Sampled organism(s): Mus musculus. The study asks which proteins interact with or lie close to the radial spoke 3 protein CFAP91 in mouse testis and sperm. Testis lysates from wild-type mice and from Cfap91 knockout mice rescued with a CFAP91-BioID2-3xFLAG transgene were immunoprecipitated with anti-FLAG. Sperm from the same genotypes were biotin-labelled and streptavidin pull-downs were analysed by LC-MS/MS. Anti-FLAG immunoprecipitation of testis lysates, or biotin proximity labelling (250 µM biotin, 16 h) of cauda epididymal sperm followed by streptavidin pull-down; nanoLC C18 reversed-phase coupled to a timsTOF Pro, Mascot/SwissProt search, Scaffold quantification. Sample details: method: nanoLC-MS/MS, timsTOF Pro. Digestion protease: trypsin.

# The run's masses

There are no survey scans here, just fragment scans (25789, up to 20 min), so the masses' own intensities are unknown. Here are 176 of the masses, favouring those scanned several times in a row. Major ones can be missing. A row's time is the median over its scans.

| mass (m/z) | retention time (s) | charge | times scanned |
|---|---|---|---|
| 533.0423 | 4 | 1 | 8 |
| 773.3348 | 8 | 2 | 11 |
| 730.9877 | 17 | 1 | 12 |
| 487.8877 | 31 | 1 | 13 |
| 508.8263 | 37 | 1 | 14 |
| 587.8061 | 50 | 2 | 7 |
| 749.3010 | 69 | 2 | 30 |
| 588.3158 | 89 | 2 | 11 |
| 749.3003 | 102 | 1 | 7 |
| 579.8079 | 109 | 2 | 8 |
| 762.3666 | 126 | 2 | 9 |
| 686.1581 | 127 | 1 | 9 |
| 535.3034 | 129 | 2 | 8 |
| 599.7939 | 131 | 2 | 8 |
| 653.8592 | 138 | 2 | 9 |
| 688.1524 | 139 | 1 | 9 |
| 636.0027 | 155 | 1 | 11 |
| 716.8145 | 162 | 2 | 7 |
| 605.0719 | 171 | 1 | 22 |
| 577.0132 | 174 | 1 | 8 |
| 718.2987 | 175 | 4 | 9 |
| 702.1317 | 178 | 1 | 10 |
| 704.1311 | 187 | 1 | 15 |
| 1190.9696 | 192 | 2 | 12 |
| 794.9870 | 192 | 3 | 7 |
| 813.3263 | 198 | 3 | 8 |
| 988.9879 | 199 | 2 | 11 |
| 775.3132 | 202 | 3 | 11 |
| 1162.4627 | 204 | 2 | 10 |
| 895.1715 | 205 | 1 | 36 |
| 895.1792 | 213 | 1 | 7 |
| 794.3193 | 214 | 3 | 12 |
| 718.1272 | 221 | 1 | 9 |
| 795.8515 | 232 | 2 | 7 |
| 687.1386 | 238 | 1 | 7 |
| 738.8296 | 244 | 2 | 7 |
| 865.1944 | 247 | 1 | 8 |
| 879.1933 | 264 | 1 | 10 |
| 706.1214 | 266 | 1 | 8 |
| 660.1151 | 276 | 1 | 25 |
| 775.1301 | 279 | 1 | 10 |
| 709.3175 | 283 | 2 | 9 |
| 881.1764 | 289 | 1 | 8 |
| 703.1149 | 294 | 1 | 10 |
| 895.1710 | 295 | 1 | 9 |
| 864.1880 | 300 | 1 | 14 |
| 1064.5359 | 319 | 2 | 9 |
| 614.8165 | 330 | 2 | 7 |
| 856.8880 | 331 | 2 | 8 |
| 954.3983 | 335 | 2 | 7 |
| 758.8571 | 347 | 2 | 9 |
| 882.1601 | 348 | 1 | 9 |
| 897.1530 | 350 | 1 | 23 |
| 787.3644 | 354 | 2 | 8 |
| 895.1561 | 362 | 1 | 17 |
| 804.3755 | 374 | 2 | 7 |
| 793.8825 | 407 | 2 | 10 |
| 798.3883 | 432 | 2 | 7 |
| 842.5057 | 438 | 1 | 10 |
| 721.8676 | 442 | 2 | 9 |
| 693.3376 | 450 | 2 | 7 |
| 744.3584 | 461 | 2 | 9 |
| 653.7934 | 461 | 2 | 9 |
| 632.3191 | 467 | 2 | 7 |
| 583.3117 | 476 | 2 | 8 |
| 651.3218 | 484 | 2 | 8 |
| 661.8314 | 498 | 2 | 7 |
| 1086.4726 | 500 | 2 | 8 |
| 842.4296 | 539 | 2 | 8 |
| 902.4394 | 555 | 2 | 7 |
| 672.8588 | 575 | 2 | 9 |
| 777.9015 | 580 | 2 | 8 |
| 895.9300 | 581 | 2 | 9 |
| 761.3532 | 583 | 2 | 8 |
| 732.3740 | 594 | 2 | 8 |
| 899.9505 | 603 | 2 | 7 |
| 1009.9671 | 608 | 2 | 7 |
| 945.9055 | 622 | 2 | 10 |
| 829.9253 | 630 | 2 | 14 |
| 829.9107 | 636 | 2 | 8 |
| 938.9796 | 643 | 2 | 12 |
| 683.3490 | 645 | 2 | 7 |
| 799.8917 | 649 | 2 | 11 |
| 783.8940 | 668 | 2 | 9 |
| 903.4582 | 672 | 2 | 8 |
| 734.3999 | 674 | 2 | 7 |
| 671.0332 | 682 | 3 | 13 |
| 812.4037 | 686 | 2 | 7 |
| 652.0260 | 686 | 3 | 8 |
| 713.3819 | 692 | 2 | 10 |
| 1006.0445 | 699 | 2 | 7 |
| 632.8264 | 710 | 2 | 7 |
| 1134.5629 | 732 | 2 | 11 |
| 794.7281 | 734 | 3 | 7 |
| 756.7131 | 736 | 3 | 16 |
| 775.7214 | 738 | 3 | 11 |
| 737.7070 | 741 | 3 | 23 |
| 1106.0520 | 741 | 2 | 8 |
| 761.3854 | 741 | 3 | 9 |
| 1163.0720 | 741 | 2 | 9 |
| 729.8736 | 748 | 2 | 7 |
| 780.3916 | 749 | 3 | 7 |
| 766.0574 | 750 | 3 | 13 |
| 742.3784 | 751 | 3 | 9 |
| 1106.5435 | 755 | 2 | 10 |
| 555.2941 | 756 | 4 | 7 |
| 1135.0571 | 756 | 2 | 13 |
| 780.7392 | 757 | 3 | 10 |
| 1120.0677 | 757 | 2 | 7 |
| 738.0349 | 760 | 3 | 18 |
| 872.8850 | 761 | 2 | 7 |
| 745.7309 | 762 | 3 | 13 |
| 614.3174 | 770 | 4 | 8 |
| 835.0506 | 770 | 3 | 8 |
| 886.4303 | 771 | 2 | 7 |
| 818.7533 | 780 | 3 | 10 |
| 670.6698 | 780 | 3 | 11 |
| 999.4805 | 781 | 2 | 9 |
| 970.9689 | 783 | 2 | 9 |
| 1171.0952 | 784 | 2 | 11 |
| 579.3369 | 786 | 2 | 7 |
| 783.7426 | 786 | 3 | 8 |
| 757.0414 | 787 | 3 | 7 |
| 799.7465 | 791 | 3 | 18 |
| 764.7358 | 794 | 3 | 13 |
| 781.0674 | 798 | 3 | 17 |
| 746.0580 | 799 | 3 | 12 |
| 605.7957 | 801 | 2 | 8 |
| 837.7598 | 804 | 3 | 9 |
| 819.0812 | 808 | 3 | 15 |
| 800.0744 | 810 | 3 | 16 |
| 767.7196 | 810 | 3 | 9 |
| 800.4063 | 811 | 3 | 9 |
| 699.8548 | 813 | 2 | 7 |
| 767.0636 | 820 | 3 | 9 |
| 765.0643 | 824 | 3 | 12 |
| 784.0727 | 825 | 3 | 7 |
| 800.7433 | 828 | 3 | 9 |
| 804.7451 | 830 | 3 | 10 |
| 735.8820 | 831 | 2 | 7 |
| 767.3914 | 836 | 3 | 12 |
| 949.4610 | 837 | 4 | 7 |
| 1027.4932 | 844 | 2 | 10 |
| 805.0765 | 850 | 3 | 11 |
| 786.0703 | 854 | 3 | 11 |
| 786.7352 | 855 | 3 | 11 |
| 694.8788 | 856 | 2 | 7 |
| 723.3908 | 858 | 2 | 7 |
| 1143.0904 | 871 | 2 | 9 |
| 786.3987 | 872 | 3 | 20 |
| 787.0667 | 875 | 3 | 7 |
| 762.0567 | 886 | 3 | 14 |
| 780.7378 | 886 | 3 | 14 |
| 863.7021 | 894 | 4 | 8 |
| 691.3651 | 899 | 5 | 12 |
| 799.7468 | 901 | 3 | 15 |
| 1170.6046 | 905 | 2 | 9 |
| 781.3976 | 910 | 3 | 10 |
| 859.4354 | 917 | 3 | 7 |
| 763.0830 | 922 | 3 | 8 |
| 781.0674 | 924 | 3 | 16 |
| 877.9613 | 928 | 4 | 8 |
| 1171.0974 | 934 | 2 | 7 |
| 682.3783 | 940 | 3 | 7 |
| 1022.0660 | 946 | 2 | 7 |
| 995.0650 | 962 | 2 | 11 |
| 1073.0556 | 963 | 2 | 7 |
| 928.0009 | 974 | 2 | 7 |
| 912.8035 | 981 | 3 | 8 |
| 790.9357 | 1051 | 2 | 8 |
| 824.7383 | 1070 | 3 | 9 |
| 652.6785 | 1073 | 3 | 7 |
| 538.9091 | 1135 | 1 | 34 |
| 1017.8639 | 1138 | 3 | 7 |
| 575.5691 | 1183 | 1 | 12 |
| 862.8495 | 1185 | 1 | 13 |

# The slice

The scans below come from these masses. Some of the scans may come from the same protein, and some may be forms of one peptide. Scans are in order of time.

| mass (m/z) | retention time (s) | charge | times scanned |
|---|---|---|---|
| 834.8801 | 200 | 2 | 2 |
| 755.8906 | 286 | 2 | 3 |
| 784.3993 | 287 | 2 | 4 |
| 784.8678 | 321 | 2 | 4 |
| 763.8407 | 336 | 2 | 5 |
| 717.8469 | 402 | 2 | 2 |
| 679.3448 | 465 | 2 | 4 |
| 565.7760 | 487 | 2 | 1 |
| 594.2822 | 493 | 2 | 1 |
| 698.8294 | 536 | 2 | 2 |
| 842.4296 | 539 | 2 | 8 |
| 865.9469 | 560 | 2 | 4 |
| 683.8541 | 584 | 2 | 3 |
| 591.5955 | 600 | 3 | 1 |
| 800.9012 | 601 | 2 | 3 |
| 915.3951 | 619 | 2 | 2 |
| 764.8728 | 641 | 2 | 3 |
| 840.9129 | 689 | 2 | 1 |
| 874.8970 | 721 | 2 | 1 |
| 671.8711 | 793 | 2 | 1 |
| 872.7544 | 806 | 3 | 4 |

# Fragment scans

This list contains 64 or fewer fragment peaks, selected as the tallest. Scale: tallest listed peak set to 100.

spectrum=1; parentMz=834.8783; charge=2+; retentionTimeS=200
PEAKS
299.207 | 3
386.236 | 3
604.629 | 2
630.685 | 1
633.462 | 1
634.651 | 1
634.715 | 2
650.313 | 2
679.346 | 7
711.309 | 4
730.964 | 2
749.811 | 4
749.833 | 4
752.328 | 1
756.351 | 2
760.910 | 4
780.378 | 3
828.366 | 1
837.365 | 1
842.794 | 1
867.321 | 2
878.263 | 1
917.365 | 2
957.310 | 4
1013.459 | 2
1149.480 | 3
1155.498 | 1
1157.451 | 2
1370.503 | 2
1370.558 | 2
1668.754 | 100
Possible identities:
  (+57.02)-LKSEC(+57.02)ESQEC(+57.02)ITK, low, 40%
Source protein: LanC-like protein 2 (Lancl2, Q9JJK2), if the peptide is right
Peak assignments:
  299.207 b(2)
  386.236 b(3)
  650.313 y(5)
  711.309 b(11)++
  749.833 y(12)++
  1370.558 y(11)
  1668.754 parent

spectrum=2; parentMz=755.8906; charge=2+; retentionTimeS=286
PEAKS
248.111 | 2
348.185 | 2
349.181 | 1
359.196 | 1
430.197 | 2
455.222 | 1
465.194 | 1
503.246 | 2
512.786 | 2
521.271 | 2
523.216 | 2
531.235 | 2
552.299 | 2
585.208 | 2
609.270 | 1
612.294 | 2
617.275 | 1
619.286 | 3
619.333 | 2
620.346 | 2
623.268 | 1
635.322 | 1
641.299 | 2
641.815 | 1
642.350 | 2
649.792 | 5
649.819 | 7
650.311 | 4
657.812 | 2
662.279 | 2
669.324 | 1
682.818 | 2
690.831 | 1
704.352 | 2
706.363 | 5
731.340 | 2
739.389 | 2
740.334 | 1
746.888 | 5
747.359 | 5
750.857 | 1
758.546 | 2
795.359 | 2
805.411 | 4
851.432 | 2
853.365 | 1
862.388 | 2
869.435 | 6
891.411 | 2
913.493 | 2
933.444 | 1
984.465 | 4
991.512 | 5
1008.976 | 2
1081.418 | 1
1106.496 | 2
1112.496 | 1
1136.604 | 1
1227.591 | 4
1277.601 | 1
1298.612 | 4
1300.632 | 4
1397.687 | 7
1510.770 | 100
Possible identities:
  IVADKDYSVTANSK, very high, 99%
Source protein: L-lactate dehydrogenase B chain (Ldhb, P16125)
Peak assignments:
  348.185 y(3)
  503.246 y(5)-NH3
  619.333 y(6)
  641.299 y(12)-NH3++
  642.350 b(6)
  649.819 y(12)++
  690.831 y(13)-NH3++
  706.363 y(7)
  746.888 parent-H2O++
  805.411 b(7)
  851.432 y(8)-H2O
  869.435 y(8)
  984.465 y(9)
  991.512 b(9)
  1227.591 y(11)
  1298.612 y(12)
  1397.687 y(13)
  1510.770 parent

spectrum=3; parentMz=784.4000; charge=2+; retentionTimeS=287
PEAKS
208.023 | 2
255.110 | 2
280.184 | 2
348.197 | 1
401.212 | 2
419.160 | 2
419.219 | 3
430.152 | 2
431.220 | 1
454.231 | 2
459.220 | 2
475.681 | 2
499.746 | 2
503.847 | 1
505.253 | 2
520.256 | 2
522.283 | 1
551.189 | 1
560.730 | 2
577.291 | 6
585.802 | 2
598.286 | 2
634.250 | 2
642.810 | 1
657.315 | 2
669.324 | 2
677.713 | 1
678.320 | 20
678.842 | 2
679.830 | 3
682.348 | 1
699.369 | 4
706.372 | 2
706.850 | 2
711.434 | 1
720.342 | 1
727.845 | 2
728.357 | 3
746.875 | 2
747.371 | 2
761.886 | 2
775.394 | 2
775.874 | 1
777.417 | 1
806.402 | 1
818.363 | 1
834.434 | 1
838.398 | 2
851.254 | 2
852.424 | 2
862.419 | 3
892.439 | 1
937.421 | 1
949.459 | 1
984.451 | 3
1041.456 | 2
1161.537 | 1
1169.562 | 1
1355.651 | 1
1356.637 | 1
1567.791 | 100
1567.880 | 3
Against scan 2, the neutral mass is about 57.02 Da heavier. Recurring here: that scan's y(7) and y(9). Moved by the same mass, divided by the ion's charge: that scan's b(6) to 699.369, b(7) to 862.419, y(12) to 1355.651, y(12)++ to 678.320.
Possible identities:
  IVADK(+57.02)DYSVTANSK, low, 55%
  IVAD(+57.02)KDYSVTANSK, very low, 10%
  IVADKD(+57.02)YSVTANSK, very low, 5%
Localization is not certain.
Source protein: L-lactate dehydrogenase B chain (Ldhb, P16125), if the peptide is right
Peak assignments (best match):
  401.212 y(4)-H2O
  419.219 y(4)
  642.810 y(11)++
  669.324 y(12)-H2O++
  678.320 y(12)++
  682.348 b(6)-NH3
  699.369 b(6)
  706.372 y(7)
  727.845 y(13)++
  775.394 parent-H2O++
  775.874 parent-NH3++
  834.434 a(7)
  852.424 y(8)-NH3
  862.419 b(7)
  949.459 b(8)
  984.451 y(9)
  1169.562 y(10)
  1355.651 y(12)
  1567.791 parent

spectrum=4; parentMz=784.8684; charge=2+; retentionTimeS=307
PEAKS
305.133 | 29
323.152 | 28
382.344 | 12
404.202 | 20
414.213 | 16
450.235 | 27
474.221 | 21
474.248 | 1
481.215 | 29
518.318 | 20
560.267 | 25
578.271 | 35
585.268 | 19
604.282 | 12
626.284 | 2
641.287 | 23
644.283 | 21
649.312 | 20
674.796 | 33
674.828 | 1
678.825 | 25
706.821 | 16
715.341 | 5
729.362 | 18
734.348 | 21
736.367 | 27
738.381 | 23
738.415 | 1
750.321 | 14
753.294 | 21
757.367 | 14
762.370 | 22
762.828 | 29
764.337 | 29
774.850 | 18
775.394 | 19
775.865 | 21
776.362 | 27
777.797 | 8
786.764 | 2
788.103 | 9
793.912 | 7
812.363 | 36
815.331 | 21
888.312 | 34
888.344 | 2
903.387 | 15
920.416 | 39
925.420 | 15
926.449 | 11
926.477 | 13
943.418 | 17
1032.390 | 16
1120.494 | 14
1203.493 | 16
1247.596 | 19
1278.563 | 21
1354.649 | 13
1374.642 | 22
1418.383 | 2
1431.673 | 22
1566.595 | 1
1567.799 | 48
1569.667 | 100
Possible identities:
  HGQGTYLYAE(+57.02)TGSK, low, 40%
  HGQGTYLYAETGSK(+57.02), very low, 15%
Localization is not certain.
Source protein: Radial spoke head 1 homolog (Rsph1, Q8VIG3), if the peptide is right
Peak assignments (best match):
  305.133 b(3)-H2O
  323.152 b(3)
  481.215 b(5)
  560.267 y(5)-H2O
  578.271 y(5)
  644.283 b(6)
  649.312 y(6)
  678.825 y(12)-H2O++
  729.362 a(7)
  757.367 b(7)
  775.865 parent-H2O++
  776.362 parent-NH3++
  812.363 y(7)
  903.387 b(8)-NH3
  920.416 b(8)
  1278.563 b(11)
  1374.642 y(12)
  1431.673 y(13)

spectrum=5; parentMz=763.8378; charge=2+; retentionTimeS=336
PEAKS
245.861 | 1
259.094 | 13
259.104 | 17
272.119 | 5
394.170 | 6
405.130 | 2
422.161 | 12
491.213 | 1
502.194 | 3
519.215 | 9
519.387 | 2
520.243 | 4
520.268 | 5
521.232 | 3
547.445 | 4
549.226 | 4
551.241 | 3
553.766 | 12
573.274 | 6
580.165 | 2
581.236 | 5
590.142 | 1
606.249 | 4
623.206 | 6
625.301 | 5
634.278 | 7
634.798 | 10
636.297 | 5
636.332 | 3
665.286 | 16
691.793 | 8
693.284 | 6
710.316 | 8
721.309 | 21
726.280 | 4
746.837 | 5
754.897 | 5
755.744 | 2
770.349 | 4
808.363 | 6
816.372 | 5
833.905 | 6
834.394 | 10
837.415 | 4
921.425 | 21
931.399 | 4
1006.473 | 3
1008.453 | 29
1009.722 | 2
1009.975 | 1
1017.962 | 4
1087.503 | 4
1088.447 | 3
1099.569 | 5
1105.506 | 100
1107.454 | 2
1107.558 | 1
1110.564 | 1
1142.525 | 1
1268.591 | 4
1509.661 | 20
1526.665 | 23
Possible identities:
  SGNYPSSLSNETDR, very high, 99%
Source protein: LanC-like protein 2 (Lancl2, Q9JJK2)
Peak assignments:
  259.104 b(3)
  394.170 a(4)
  422.161 b(4)
  502.194 b(5)-NH3
  519.215 b(5)
  520.243 y(4)
  606.249 b(6)
  634.278 y(5)
  634.798 y(11)++
  665.286 a(7)
  693.284 b(7)
  721.309 y(6)
  816.372 y(7)-H2O
  834.394 y(7)
  921.425 y(8)
  1008.453 y(9)
  1087.503 y(10)-H2O
  1105.506 y(10)
  1268.591 y(11)
  1526.665 parent

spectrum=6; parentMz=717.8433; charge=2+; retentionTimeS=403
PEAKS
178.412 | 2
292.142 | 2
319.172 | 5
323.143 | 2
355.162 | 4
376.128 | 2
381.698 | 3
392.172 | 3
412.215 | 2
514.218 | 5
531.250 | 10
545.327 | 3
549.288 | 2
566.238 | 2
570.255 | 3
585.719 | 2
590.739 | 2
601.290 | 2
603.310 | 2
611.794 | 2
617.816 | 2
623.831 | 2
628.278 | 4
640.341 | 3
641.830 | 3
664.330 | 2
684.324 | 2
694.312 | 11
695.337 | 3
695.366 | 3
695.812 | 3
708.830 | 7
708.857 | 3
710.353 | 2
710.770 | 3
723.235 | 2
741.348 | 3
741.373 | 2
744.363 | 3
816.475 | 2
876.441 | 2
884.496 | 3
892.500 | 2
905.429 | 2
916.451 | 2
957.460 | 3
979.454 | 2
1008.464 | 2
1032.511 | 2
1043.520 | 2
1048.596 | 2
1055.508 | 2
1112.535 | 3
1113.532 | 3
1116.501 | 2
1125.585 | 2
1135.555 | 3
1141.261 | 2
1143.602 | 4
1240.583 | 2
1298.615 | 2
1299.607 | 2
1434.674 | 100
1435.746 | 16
Possible identities:
  HGQGTFIYPDGSR, very high, 99%
Source protein: Radial spoke head 1 homolog (Rsph1, Q8VIG3)
Peak assignments:
  319.172 y(3)
  323.143 b(3)
  514.218 y(5)-NH3
  531.250 y(5)
  611.794 y(11)-H2O++
  628.278 b(6)
  694.312 y(6)
  708.830 parent-H2O++
  741.373 b(7)
  1055.508 y(9)
  1112.535 y(10)
  1113.532 y(10) iso1
  1116.501 b(10)
  1240.583 y(11)
  1434.674 parent

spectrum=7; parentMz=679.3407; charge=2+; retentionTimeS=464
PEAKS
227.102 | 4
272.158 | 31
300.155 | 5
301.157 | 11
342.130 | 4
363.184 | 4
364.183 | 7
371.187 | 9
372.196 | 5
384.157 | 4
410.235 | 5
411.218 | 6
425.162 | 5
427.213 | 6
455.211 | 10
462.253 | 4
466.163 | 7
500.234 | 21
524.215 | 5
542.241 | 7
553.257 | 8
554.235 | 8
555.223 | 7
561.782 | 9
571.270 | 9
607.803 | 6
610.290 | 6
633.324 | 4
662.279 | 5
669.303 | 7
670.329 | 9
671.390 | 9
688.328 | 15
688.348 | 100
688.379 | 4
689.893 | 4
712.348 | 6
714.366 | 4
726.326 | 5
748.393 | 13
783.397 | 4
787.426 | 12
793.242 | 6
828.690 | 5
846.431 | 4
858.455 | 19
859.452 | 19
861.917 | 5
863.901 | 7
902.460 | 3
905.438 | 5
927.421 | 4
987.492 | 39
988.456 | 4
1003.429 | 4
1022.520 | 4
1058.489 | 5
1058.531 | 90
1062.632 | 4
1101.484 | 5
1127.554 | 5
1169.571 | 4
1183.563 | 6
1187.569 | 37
Possible identities:
  (+57.02)-LEAEAVPEVSEK, moderate, 75%
Source protein: Glutaredoxin-3 (Glrx3, Q9CQM9), if the peptide is right
Peak assignments:
  227.102 internal PE
  272.158 a(2)
  300.155 b(2)
  363.184 y(3)
  371.187 b(3)
  462.253 y(4)
  500.234 b(4)
  542.241 internal PEVSE
  553.257 b(5)-H2O
  571.270 b(5)
  670.329 b(6)
  688.348 y(6)
  787.426 y(7)
  858.455 y(8)
  859.452 y(8) iso1
  987.492 y(9)
  1058.531 y(10)
  1169.571 y(11)-H2O
  1187.569 y(11)

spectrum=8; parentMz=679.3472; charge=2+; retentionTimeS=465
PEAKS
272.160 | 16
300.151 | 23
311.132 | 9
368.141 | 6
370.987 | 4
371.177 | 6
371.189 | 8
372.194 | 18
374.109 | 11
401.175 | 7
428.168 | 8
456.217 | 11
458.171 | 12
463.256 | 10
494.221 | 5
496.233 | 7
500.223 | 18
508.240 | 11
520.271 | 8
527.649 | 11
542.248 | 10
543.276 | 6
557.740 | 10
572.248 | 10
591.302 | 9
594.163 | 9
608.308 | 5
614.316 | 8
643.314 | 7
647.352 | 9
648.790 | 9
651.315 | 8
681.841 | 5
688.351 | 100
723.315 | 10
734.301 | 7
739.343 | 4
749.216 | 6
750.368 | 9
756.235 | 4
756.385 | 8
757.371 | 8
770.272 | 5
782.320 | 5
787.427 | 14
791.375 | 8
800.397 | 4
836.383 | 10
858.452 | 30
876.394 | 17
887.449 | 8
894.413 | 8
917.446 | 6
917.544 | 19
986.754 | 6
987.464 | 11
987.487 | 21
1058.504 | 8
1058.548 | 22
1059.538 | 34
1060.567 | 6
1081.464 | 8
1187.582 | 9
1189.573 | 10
Possible identities:
  (+57.02)-LEAEAVPEVSEK, high, 85%
Source protein: Glutaredoxin-3 (Glrx3, Q9CQM9)
Peak assignments:
  272.160 a(2)
  300.151 b(2)
  371.189 b(3)
  542.248 internal PEVSE
  591.302 y(5)
  688.351 y(6)
  787.427 y(7)
  858.452 y(8)
  987.487 y(9)
  1058.548 y(10)
  1187.582 y(11)

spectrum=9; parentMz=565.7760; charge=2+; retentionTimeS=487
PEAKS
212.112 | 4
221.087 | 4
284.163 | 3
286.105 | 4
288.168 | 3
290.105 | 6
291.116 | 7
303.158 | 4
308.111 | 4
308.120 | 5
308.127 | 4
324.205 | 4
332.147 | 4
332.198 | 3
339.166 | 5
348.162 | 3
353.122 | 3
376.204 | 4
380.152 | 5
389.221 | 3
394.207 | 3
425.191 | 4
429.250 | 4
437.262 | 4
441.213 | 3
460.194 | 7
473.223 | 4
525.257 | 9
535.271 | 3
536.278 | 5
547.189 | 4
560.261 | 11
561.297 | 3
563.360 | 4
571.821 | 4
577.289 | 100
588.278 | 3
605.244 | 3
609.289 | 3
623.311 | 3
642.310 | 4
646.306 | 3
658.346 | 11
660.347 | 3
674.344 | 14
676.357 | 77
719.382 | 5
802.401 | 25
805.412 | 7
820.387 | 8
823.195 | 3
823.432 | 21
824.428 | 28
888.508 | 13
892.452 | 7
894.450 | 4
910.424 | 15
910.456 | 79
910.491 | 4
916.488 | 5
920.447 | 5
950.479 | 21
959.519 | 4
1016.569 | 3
Possible identities:
  GYSFVTTAER, high, 90%
Source protein: Actin, alpha cardiac muscle 1 (Actc1, P68033) (or a close relative)
Peak assignments:
  221.087 b(2)
  308.120 b(3)
  560.261 y(5)-NH3
  577.289 y(5)
  658.346 y(6)-H2O
  676.357 y(6)
  805.412 y(7)-H2O
  823.432 y(7)
  892.452 y(8)-H2O
  910.456 y(8)

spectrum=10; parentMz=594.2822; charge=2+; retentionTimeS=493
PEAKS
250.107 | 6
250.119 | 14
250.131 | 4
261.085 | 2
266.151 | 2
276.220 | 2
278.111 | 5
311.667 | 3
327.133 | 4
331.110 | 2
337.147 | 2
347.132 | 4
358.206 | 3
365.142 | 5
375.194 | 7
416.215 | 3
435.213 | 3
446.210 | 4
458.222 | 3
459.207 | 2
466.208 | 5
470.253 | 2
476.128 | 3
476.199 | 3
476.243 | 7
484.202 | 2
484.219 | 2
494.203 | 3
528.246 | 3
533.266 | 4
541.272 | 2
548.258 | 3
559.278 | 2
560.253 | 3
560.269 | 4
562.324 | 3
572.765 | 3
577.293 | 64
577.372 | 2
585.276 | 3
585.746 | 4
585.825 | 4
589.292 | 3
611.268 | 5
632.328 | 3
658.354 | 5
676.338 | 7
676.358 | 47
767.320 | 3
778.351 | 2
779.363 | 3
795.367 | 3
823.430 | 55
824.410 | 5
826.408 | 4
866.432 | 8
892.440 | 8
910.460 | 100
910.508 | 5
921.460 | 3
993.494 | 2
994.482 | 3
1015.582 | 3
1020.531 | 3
Compared with scan 9, this peptide measures about 57.01 Da heavier. The peaks in common include that scan's y(5), y(6), y(7) and y(8). Shifted by that mass: scan 9's b(3) to 365.142.
Possible identities:
  (+57.02)-GYSFVTTAER, moderate, 70%
Source protein: Actin, alpha cardiac muscle 1 (Actc1, P68033) (or a close relative), if the peptide is right
Peak assignments:
  250.119 a(2)
  278.111 b(2)
  337.147 a(3)
  347.132 b(3)-H2O
  365.142 b(3)
  375.194 y(3)
  476.243 y(4)
  494.203 b(4)-H2O
  559.278 y(5)-H2O
  560.269 y(5)-NH3
  577.293 y(5)
  585.276 parent-H2O++
  611.268 b(5)
  658.354 y(6)-H2O
  676.358 y(6)
  795.367 b(7)-H2O
  823.430 y(7)
  892.440 y(8)-H2O
  910.460 y(8)

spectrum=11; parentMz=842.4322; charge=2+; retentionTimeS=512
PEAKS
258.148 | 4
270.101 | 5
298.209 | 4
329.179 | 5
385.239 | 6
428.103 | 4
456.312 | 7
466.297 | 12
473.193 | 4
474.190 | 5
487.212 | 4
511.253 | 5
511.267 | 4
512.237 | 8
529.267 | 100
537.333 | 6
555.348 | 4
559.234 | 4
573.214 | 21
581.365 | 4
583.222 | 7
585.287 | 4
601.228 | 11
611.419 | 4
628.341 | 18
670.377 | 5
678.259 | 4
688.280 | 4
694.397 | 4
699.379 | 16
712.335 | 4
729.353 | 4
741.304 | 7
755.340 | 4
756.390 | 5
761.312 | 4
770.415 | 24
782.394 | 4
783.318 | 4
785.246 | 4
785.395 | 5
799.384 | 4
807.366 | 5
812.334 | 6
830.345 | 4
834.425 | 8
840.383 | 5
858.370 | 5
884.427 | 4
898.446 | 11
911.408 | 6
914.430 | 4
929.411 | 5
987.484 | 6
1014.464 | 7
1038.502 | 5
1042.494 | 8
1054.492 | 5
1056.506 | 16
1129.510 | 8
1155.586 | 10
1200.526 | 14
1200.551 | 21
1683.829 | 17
Possible identities: no reliable match

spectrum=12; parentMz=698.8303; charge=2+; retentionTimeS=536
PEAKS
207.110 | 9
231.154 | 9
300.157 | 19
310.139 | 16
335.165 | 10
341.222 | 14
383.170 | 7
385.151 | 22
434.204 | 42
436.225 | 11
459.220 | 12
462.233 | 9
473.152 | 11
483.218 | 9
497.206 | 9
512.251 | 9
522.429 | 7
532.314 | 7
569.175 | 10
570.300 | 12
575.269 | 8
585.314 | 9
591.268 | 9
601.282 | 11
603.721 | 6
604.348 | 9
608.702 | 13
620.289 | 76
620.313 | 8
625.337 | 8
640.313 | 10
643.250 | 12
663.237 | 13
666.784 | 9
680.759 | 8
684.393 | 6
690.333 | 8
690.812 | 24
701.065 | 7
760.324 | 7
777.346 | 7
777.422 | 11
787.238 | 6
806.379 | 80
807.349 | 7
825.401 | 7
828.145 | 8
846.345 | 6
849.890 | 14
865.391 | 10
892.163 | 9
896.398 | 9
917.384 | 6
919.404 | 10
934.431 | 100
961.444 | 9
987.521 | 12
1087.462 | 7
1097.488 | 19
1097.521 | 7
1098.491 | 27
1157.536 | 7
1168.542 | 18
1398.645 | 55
Possible identities:
  VEAYQWSVSDGR, very high, 99%
Source protein: Phospholipase A-2-activating protein (Plaa, P27612)
Peak assignments:
  300.157 b(3)
  434.204 y(4)
  591.268 b(5)
  620.289 y(6)
  760.324 b(6)-NH3
  777.346 b(6)
  806.379 y(7)
  934.431 y(8)
  1097.488 y(9)
  1168.542 y(10)

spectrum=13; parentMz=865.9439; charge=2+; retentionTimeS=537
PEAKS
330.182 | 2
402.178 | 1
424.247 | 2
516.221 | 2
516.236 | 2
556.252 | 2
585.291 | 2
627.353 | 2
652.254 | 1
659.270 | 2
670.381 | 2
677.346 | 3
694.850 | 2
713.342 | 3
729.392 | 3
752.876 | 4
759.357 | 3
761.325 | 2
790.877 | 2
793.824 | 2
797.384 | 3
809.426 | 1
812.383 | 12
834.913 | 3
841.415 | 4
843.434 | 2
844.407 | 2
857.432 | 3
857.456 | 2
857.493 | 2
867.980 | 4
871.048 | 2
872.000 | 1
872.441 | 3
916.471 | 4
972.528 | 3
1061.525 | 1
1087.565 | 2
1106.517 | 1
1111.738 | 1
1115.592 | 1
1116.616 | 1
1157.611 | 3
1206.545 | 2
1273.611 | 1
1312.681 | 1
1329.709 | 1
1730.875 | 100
Possible identities:
  (+57.02)-LC(+57.02)AATATILDKPEDR, very low, 35%
Source protein: D-dopachrome decarboxylase (Ddt, O35215), if the peptide is right
Peak assignments:
  402.178 b(3)
  516.236 y(4)
  556.252 b(5)-H2O
  759.357 y(6)
  841.415 b(8)-H2O
  857.432 parent-NH3++
  872.441 y(7)
  972.528 b(9)
  1157.611 y(10)
  1312.681 b(12)
  1329.709 y(12)
  1730.875 parent

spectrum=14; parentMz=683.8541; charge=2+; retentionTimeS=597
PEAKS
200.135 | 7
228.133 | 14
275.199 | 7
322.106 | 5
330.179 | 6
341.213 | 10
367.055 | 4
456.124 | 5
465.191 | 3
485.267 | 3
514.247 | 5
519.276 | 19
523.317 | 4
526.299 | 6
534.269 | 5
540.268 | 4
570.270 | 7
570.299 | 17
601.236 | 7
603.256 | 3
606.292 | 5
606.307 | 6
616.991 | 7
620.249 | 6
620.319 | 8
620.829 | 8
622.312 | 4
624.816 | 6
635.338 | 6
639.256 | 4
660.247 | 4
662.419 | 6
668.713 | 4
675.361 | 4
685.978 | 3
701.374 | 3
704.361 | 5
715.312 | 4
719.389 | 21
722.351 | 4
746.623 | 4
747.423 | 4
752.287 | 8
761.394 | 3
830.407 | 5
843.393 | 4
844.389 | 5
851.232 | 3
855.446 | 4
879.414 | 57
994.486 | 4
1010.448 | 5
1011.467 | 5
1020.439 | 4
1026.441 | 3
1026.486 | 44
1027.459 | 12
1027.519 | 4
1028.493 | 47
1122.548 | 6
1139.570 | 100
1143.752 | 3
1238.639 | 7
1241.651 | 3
Possible identities:
  (+57.02)-AVLFC(+57.02)LSEDKK, moderate, 80%
Source protein: Cofilin-1 (Cfl1, P18760), if the peptide is right
Peak assignments:
  200.135 a(2)
  228.133 b(2)
  341.213 b(3)
  519.276 y(4)
  534.269 internal LFC(+57.02)L
  570.299 y(9)++
  606.307 y(5)
  701.374 y(6)-H2O
  719.389 y(6)
  761.394 b(6)
  830.407 b(7)-H2O
  879.414 y(7)
  1026.486 y(8)
  1122.548 y(9)-NH3
  1139.570 y(9)
  1238.639 y(10)

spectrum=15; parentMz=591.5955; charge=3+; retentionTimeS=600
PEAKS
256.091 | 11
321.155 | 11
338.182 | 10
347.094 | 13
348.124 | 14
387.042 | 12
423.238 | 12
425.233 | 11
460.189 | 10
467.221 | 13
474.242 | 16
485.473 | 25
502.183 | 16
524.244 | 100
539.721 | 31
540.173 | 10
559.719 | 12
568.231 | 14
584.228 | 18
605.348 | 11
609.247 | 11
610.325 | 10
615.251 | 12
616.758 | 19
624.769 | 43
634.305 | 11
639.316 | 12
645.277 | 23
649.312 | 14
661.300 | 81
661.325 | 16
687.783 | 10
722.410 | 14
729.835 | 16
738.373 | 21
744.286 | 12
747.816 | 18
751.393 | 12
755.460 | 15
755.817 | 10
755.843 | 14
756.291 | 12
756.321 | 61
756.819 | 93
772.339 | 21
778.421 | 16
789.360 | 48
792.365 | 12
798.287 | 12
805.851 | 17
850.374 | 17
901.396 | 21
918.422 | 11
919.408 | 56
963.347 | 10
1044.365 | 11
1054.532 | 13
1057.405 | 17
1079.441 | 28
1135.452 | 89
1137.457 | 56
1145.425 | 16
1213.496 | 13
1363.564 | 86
Possible identities:
  YVFDIGC(+57.02)EQHGEYR, very high, 99%
Source protein: Radial spoke head 1 homolog (Rsph1, Q8VIG3)
Peak assignments:
  321.155 y(2)-NH3
  338.182 y(2)
  467.221 y(3)
  524.244 y(4)
  539.721 y(8)++
  559.719 y(9)-NH3++
  568.231 y(9)++
  616.758 b(10)-NH3++
  624.769 y(10)++
  661.300 y(5)
  755.817 y(12)++
  772.339 y(6)-NH3
  789.360 y(6)
  1135.452 y(9)
  1363.564 y(11)

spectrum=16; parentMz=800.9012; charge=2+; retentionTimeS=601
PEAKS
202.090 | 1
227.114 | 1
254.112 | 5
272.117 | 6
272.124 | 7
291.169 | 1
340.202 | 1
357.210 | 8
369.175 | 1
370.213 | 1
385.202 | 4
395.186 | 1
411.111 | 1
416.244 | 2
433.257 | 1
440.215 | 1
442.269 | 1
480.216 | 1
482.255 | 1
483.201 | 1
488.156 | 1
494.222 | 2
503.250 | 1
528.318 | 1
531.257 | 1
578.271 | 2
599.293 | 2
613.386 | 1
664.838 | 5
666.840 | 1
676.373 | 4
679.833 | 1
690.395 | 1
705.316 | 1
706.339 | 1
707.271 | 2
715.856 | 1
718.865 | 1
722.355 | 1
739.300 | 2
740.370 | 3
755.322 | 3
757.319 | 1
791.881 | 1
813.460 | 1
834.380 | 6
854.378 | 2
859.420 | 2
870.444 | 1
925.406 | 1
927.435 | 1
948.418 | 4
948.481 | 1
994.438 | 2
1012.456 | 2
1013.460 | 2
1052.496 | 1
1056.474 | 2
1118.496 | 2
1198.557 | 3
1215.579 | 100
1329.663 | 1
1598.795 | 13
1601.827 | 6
Possible identities: unidentified

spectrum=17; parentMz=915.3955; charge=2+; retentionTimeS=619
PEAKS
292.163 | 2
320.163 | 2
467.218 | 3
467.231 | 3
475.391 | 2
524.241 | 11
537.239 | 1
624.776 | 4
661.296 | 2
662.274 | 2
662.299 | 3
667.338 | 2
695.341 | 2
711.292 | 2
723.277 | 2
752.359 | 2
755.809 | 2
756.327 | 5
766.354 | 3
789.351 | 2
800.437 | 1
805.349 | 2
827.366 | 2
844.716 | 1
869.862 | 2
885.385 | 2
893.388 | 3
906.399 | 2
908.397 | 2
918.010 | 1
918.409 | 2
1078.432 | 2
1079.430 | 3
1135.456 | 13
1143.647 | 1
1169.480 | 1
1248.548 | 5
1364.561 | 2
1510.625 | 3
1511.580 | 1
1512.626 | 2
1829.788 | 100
Against scan 15, this peptide measures about 57.01 Da heavier. The peaks in common include that scan's y(4), y(5), y(6), y(9), y(10)++ and y(12)++.
Possible identities:
  (+57.02)-YVFDIGC(+57.02)EQHGEYR, high, 85%
Source protein: Radial spoke head 1 homolog (Rsph1, Q8VIG3)
Peak assignments:
  292.163 a(2)
  320.163 b(2)
  467.231 b(3)
  524.241 y(4)
  624.776 y(10)++
  661.296 y(5)
  667.338 a(5)
  695.341 b(5)
  752.359 b(6)
  755.809 y(12)++
  789.351 y(6)
  805.349 y(13)++
  906.399 parent-H2O++
  918.409 y(7)
  1078.432 y(8)
  1135.456 y(9)
  1169.480 b(9)
  1248.548 y(10)
  1510.625 y(12)
  1829.788 parent

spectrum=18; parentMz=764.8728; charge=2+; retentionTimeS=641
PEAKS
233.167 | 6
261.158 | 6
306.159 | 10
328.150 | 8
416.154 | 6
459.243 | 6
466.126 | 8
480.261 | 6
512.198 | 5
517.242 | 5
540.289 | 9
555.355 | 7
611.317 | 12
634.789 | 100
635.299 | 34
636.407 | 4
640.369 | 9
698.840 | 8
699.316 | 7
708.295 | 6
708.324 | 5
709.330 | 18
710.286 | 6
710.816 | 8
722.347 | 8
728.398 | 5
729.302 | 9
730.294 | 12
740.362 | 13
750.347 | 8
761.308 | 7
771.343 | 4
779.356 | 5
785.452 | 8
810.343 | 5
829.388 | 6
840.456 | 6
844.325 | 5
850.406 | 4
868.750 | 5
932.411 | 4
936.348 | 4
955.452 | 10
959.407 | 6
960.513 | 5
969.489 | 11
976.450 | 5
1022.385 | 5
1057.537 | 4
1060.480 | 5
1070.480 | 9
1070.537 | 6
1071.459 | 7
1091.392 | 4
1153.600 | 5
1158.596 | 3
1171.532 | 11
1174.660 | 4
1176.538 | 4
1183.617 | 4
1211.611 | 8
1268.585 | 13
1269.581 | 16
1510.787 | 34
Possible identities:
  LFPTDSQEAVMYK, very high, 99%
Source protein: Protein disulfide-isomerase-like protein of the testis (Pdilt, Q9DAN1)
Peak assignments:
  233.167 a(2)
  261.158 b(2)
  540.289 y(4)
  611.317 y(5)
  634.789 y(11)++
  699.316 y(12)-H2O++
  708.324 y(12)++
  722.347 y(6)-H2O
  740.362 y(6)
  850.406 y(7)-H2O
  955.452 y(8)
  1070.480 y(9)
  1171.532 y(10)
  1268.585 y(11)
  1269.581 y(11) iso1

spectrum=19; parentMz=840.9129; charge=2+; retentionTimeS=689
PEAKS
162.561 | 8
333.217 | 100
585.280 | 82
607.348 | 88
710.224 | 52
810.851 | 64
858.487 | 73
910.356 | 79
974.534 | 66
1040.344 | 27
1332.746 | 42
Possible identities:
  LFASC(+57.02)EDSEPLVSVK, low, 60%
Source protein: PAS domain-containing serine/threonine-protein kinase (Pask, Q8CEE6), if the peptide is right
Peak assignments:
  333.217 y(3)
  858.487 y(8)
  910.356 b(8)

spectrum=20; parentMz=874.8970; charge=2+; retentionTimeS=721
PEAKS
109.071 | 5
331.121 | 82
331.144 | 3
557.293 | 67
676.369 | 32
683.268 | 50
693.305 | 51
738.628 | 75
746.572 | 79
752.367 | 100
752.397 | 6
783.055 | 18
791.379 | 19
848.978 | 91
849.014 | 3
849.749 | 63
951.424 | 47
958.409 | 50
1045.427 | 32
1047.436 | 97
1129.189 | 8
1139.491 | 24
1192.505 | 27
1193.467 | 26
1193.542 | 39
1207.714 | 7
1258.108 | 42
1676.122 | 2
Possible identities:
  (+57.02)-DASILFSC(+57.02)EGPNPER, very low, 35%
Source protein: Cholesterol side-chain cleavage enzyme, mitochondrial (Cyp11a1, Q9QZ82), if the peptide is right
Peak assignments:
  331.121 b(3)
  557.293 b(5)
  791.379 b(7)
  951.424 b(8)
  958.409 y(8)
  1045.427 y(9)
  1192.505 y(10)

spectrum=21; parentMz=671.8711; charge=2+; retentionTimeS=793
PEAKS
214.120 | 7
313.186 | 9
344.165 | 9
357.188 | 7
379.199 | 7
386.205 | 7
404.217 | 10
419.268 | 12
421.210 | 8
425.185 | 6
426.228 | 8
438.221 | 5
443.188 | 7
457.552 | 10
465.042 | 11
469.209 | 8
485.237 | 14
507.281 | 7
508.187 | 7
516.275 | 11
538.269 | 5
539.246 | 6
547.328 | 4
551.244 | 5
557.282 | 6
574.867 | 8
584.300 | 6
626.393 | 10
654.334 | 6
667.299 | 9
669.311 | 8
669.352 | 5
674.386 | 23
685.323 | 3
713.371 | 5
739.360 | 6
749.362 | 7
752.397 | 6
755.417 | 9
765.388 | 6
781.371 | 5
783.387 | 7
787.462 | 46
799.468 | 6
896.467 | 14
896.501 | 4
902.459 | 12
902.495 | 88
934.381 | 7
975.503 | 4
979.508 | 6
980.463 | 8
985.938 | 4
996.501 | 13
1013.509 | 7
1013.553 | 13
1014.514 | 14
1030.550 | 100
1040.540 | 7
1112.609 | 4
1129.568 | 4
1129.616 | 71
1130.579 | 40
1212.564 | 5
Possible identities:
  (+57.02)-GVVQDLQQAISK, low, 40%
Source protein: Isoform 3 of Elongation factor 1-delta (Eef1d, P57776-3) (or a close relative), if the peptide is right
Peak assignments:
  214.120 b(2)
  313.186 b(3)
  538.269 b(5)-H2O
  539.246 b(5)-NH3
  669.352 b(6)
  674.386 y(6)
  787.462 y(7)
  902.495 y(8)
  996.501 b(9)
  1013.509 y(9)-NH3
  1030.550 y(9)
  1112.609 y(10)-NH3
  1129.616 y(10)

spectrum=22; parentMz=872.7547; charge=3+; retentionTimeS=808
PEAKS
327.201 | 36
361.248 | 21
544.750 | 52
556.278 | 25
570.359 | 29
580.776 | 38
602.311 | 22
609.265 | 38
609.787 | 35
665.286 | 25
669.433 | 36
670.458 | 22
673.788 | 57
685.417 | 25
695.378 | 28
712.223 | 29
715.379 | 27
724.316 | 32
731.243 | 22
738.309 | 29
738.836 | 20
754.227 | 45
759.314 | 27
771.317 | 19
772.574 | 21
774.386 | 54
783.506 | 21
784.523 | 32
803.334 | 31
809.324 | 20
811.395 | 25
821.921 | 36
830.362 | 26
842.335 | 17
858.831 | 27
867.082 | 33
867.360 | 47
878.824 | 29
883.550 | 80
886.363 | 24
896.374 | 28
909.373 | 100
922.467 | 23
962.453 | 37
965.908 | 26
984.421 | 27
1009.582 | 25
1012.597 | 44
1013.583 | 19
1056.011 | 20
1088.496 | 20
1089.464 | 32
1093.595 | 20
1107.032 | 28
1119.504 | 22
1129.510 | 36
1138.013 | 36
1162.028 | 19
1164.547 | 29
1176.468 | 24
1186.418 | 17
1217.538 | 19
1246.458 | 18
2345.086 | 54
Possible identities:
  (+57.02)-LTDTERGEEEEEEETLVNIVPK, very low, 25%
Source protein: Radial spoke head 1 homolog (Rsph1, Q8VIG3), if the peptide is right
Peak assignments:
  327.201 internal LVN
  544.750 b(9)++
  570.359 y(5)
  609.265 b(10)++
  665.286 b(11)-NH3++
  669.433 y(6)
  673.788 b(11)++
  738.309 b(12)++
  858.831 b(14)-NH3++
  867.082 parent-NH3+++
  867.360 b(14)++
  883.550 y(8)
  909.373 b(15)-NH3++
  965.908 b(16)-NH3++
  1012.597 y(9)
  1056.011 y(18)-H2O++
  1088.496 b(9)
  1107.032 y(19)-NH3++
  1164.547 y(20)-NH3++
  1217.538 b(10)
  2345.086 y(20)

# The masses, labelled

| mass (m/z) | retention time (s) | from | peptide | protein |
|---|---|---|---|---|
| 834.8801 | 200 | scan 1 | (+57.02)-LKSEC(+57.02)ESQEC(+57.02)ITK (only a guess) | Lancl2, if the peptide is right |
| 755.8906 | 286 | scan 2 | IVADKDYSVTANSK | Ldhb |
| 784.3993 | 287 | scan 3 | IVADK(+57.02)DYSVTANSK (uncertain) | Ldhb, if the peptide is right |
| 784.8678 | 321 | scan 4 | HGQGTYLYAE(+57.02)TGSK (only a guess) | Rsph1, if the peptide is right |
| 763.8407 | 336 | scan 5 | SGNYPSSLSNETDR | Lancl2 |
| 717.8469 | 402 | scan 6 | HGQGTFIYPDGSR | Rsph1 |
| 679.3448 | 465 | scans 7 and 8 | (+57.02)-LEAEAVPEVSEK | Glrx3 |
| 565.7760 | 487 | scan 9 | GYSFVTTAER | Actc1 (or a close relative) |
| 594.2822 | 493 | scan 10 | (+57.02)-GYSFVTTAER (uncertain) | Actc1 (or a close relative), if the peptide is right |
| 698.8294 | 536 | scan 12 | VEAYQWSVSDGR | Plaa |
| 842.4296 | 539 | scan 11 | unassigned | - |
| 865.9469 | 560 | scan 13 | (+57.02)-LC(+57.02)AATATILDKPEDR (only a guess) | Ddt, if the peptide is right |
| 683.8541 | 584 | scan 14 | (+57.02)-AVLFC(+57.02)LSEDKK (uncertain) | Cfl1, if the peptide is right |
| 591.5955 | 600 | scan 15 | YVFDIGC(+57.02)EQHGEYR | Rsph1 |
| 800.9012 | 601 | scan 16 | unassigned | - |
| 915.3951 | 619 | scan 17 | (+57.02)-YVFDIGC(+57.02)EQHGEYR | Rsph1 |
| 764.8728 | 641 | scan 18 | LFPTDSQEAVMYK | Pdilt |
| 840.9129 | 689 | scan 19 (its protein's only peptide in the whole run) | LFASC(+57.02)EDSEPLVSVK (uncertain) | Pask, if the peptide is right (rests on one peptide) |
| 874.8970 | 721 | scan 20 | (+57.02)-DASILFSC(+57.02)EGPNPER (only a guess) | Cyp11a1, if the peptide is right |
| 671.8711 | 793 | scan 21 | (+57.02)-GVVQDLQQAISK (only a guess) | Eef1d (or a close relative), if the peptide is right |
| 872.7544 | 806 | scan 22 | (+57.02)-LTDTERGEEEEEEETLVNIVPK (only a guess) | Rsph1, if the peptide is right |

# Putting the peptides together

- Scans 6, 15 and 17: 2 peptides of Radial spoke head 1 homolog (Rsph1, Q8VIG3). These scans cover residues 77-89 and 174-187 of its 301 residues. Scans 4 and 22 may belong here too.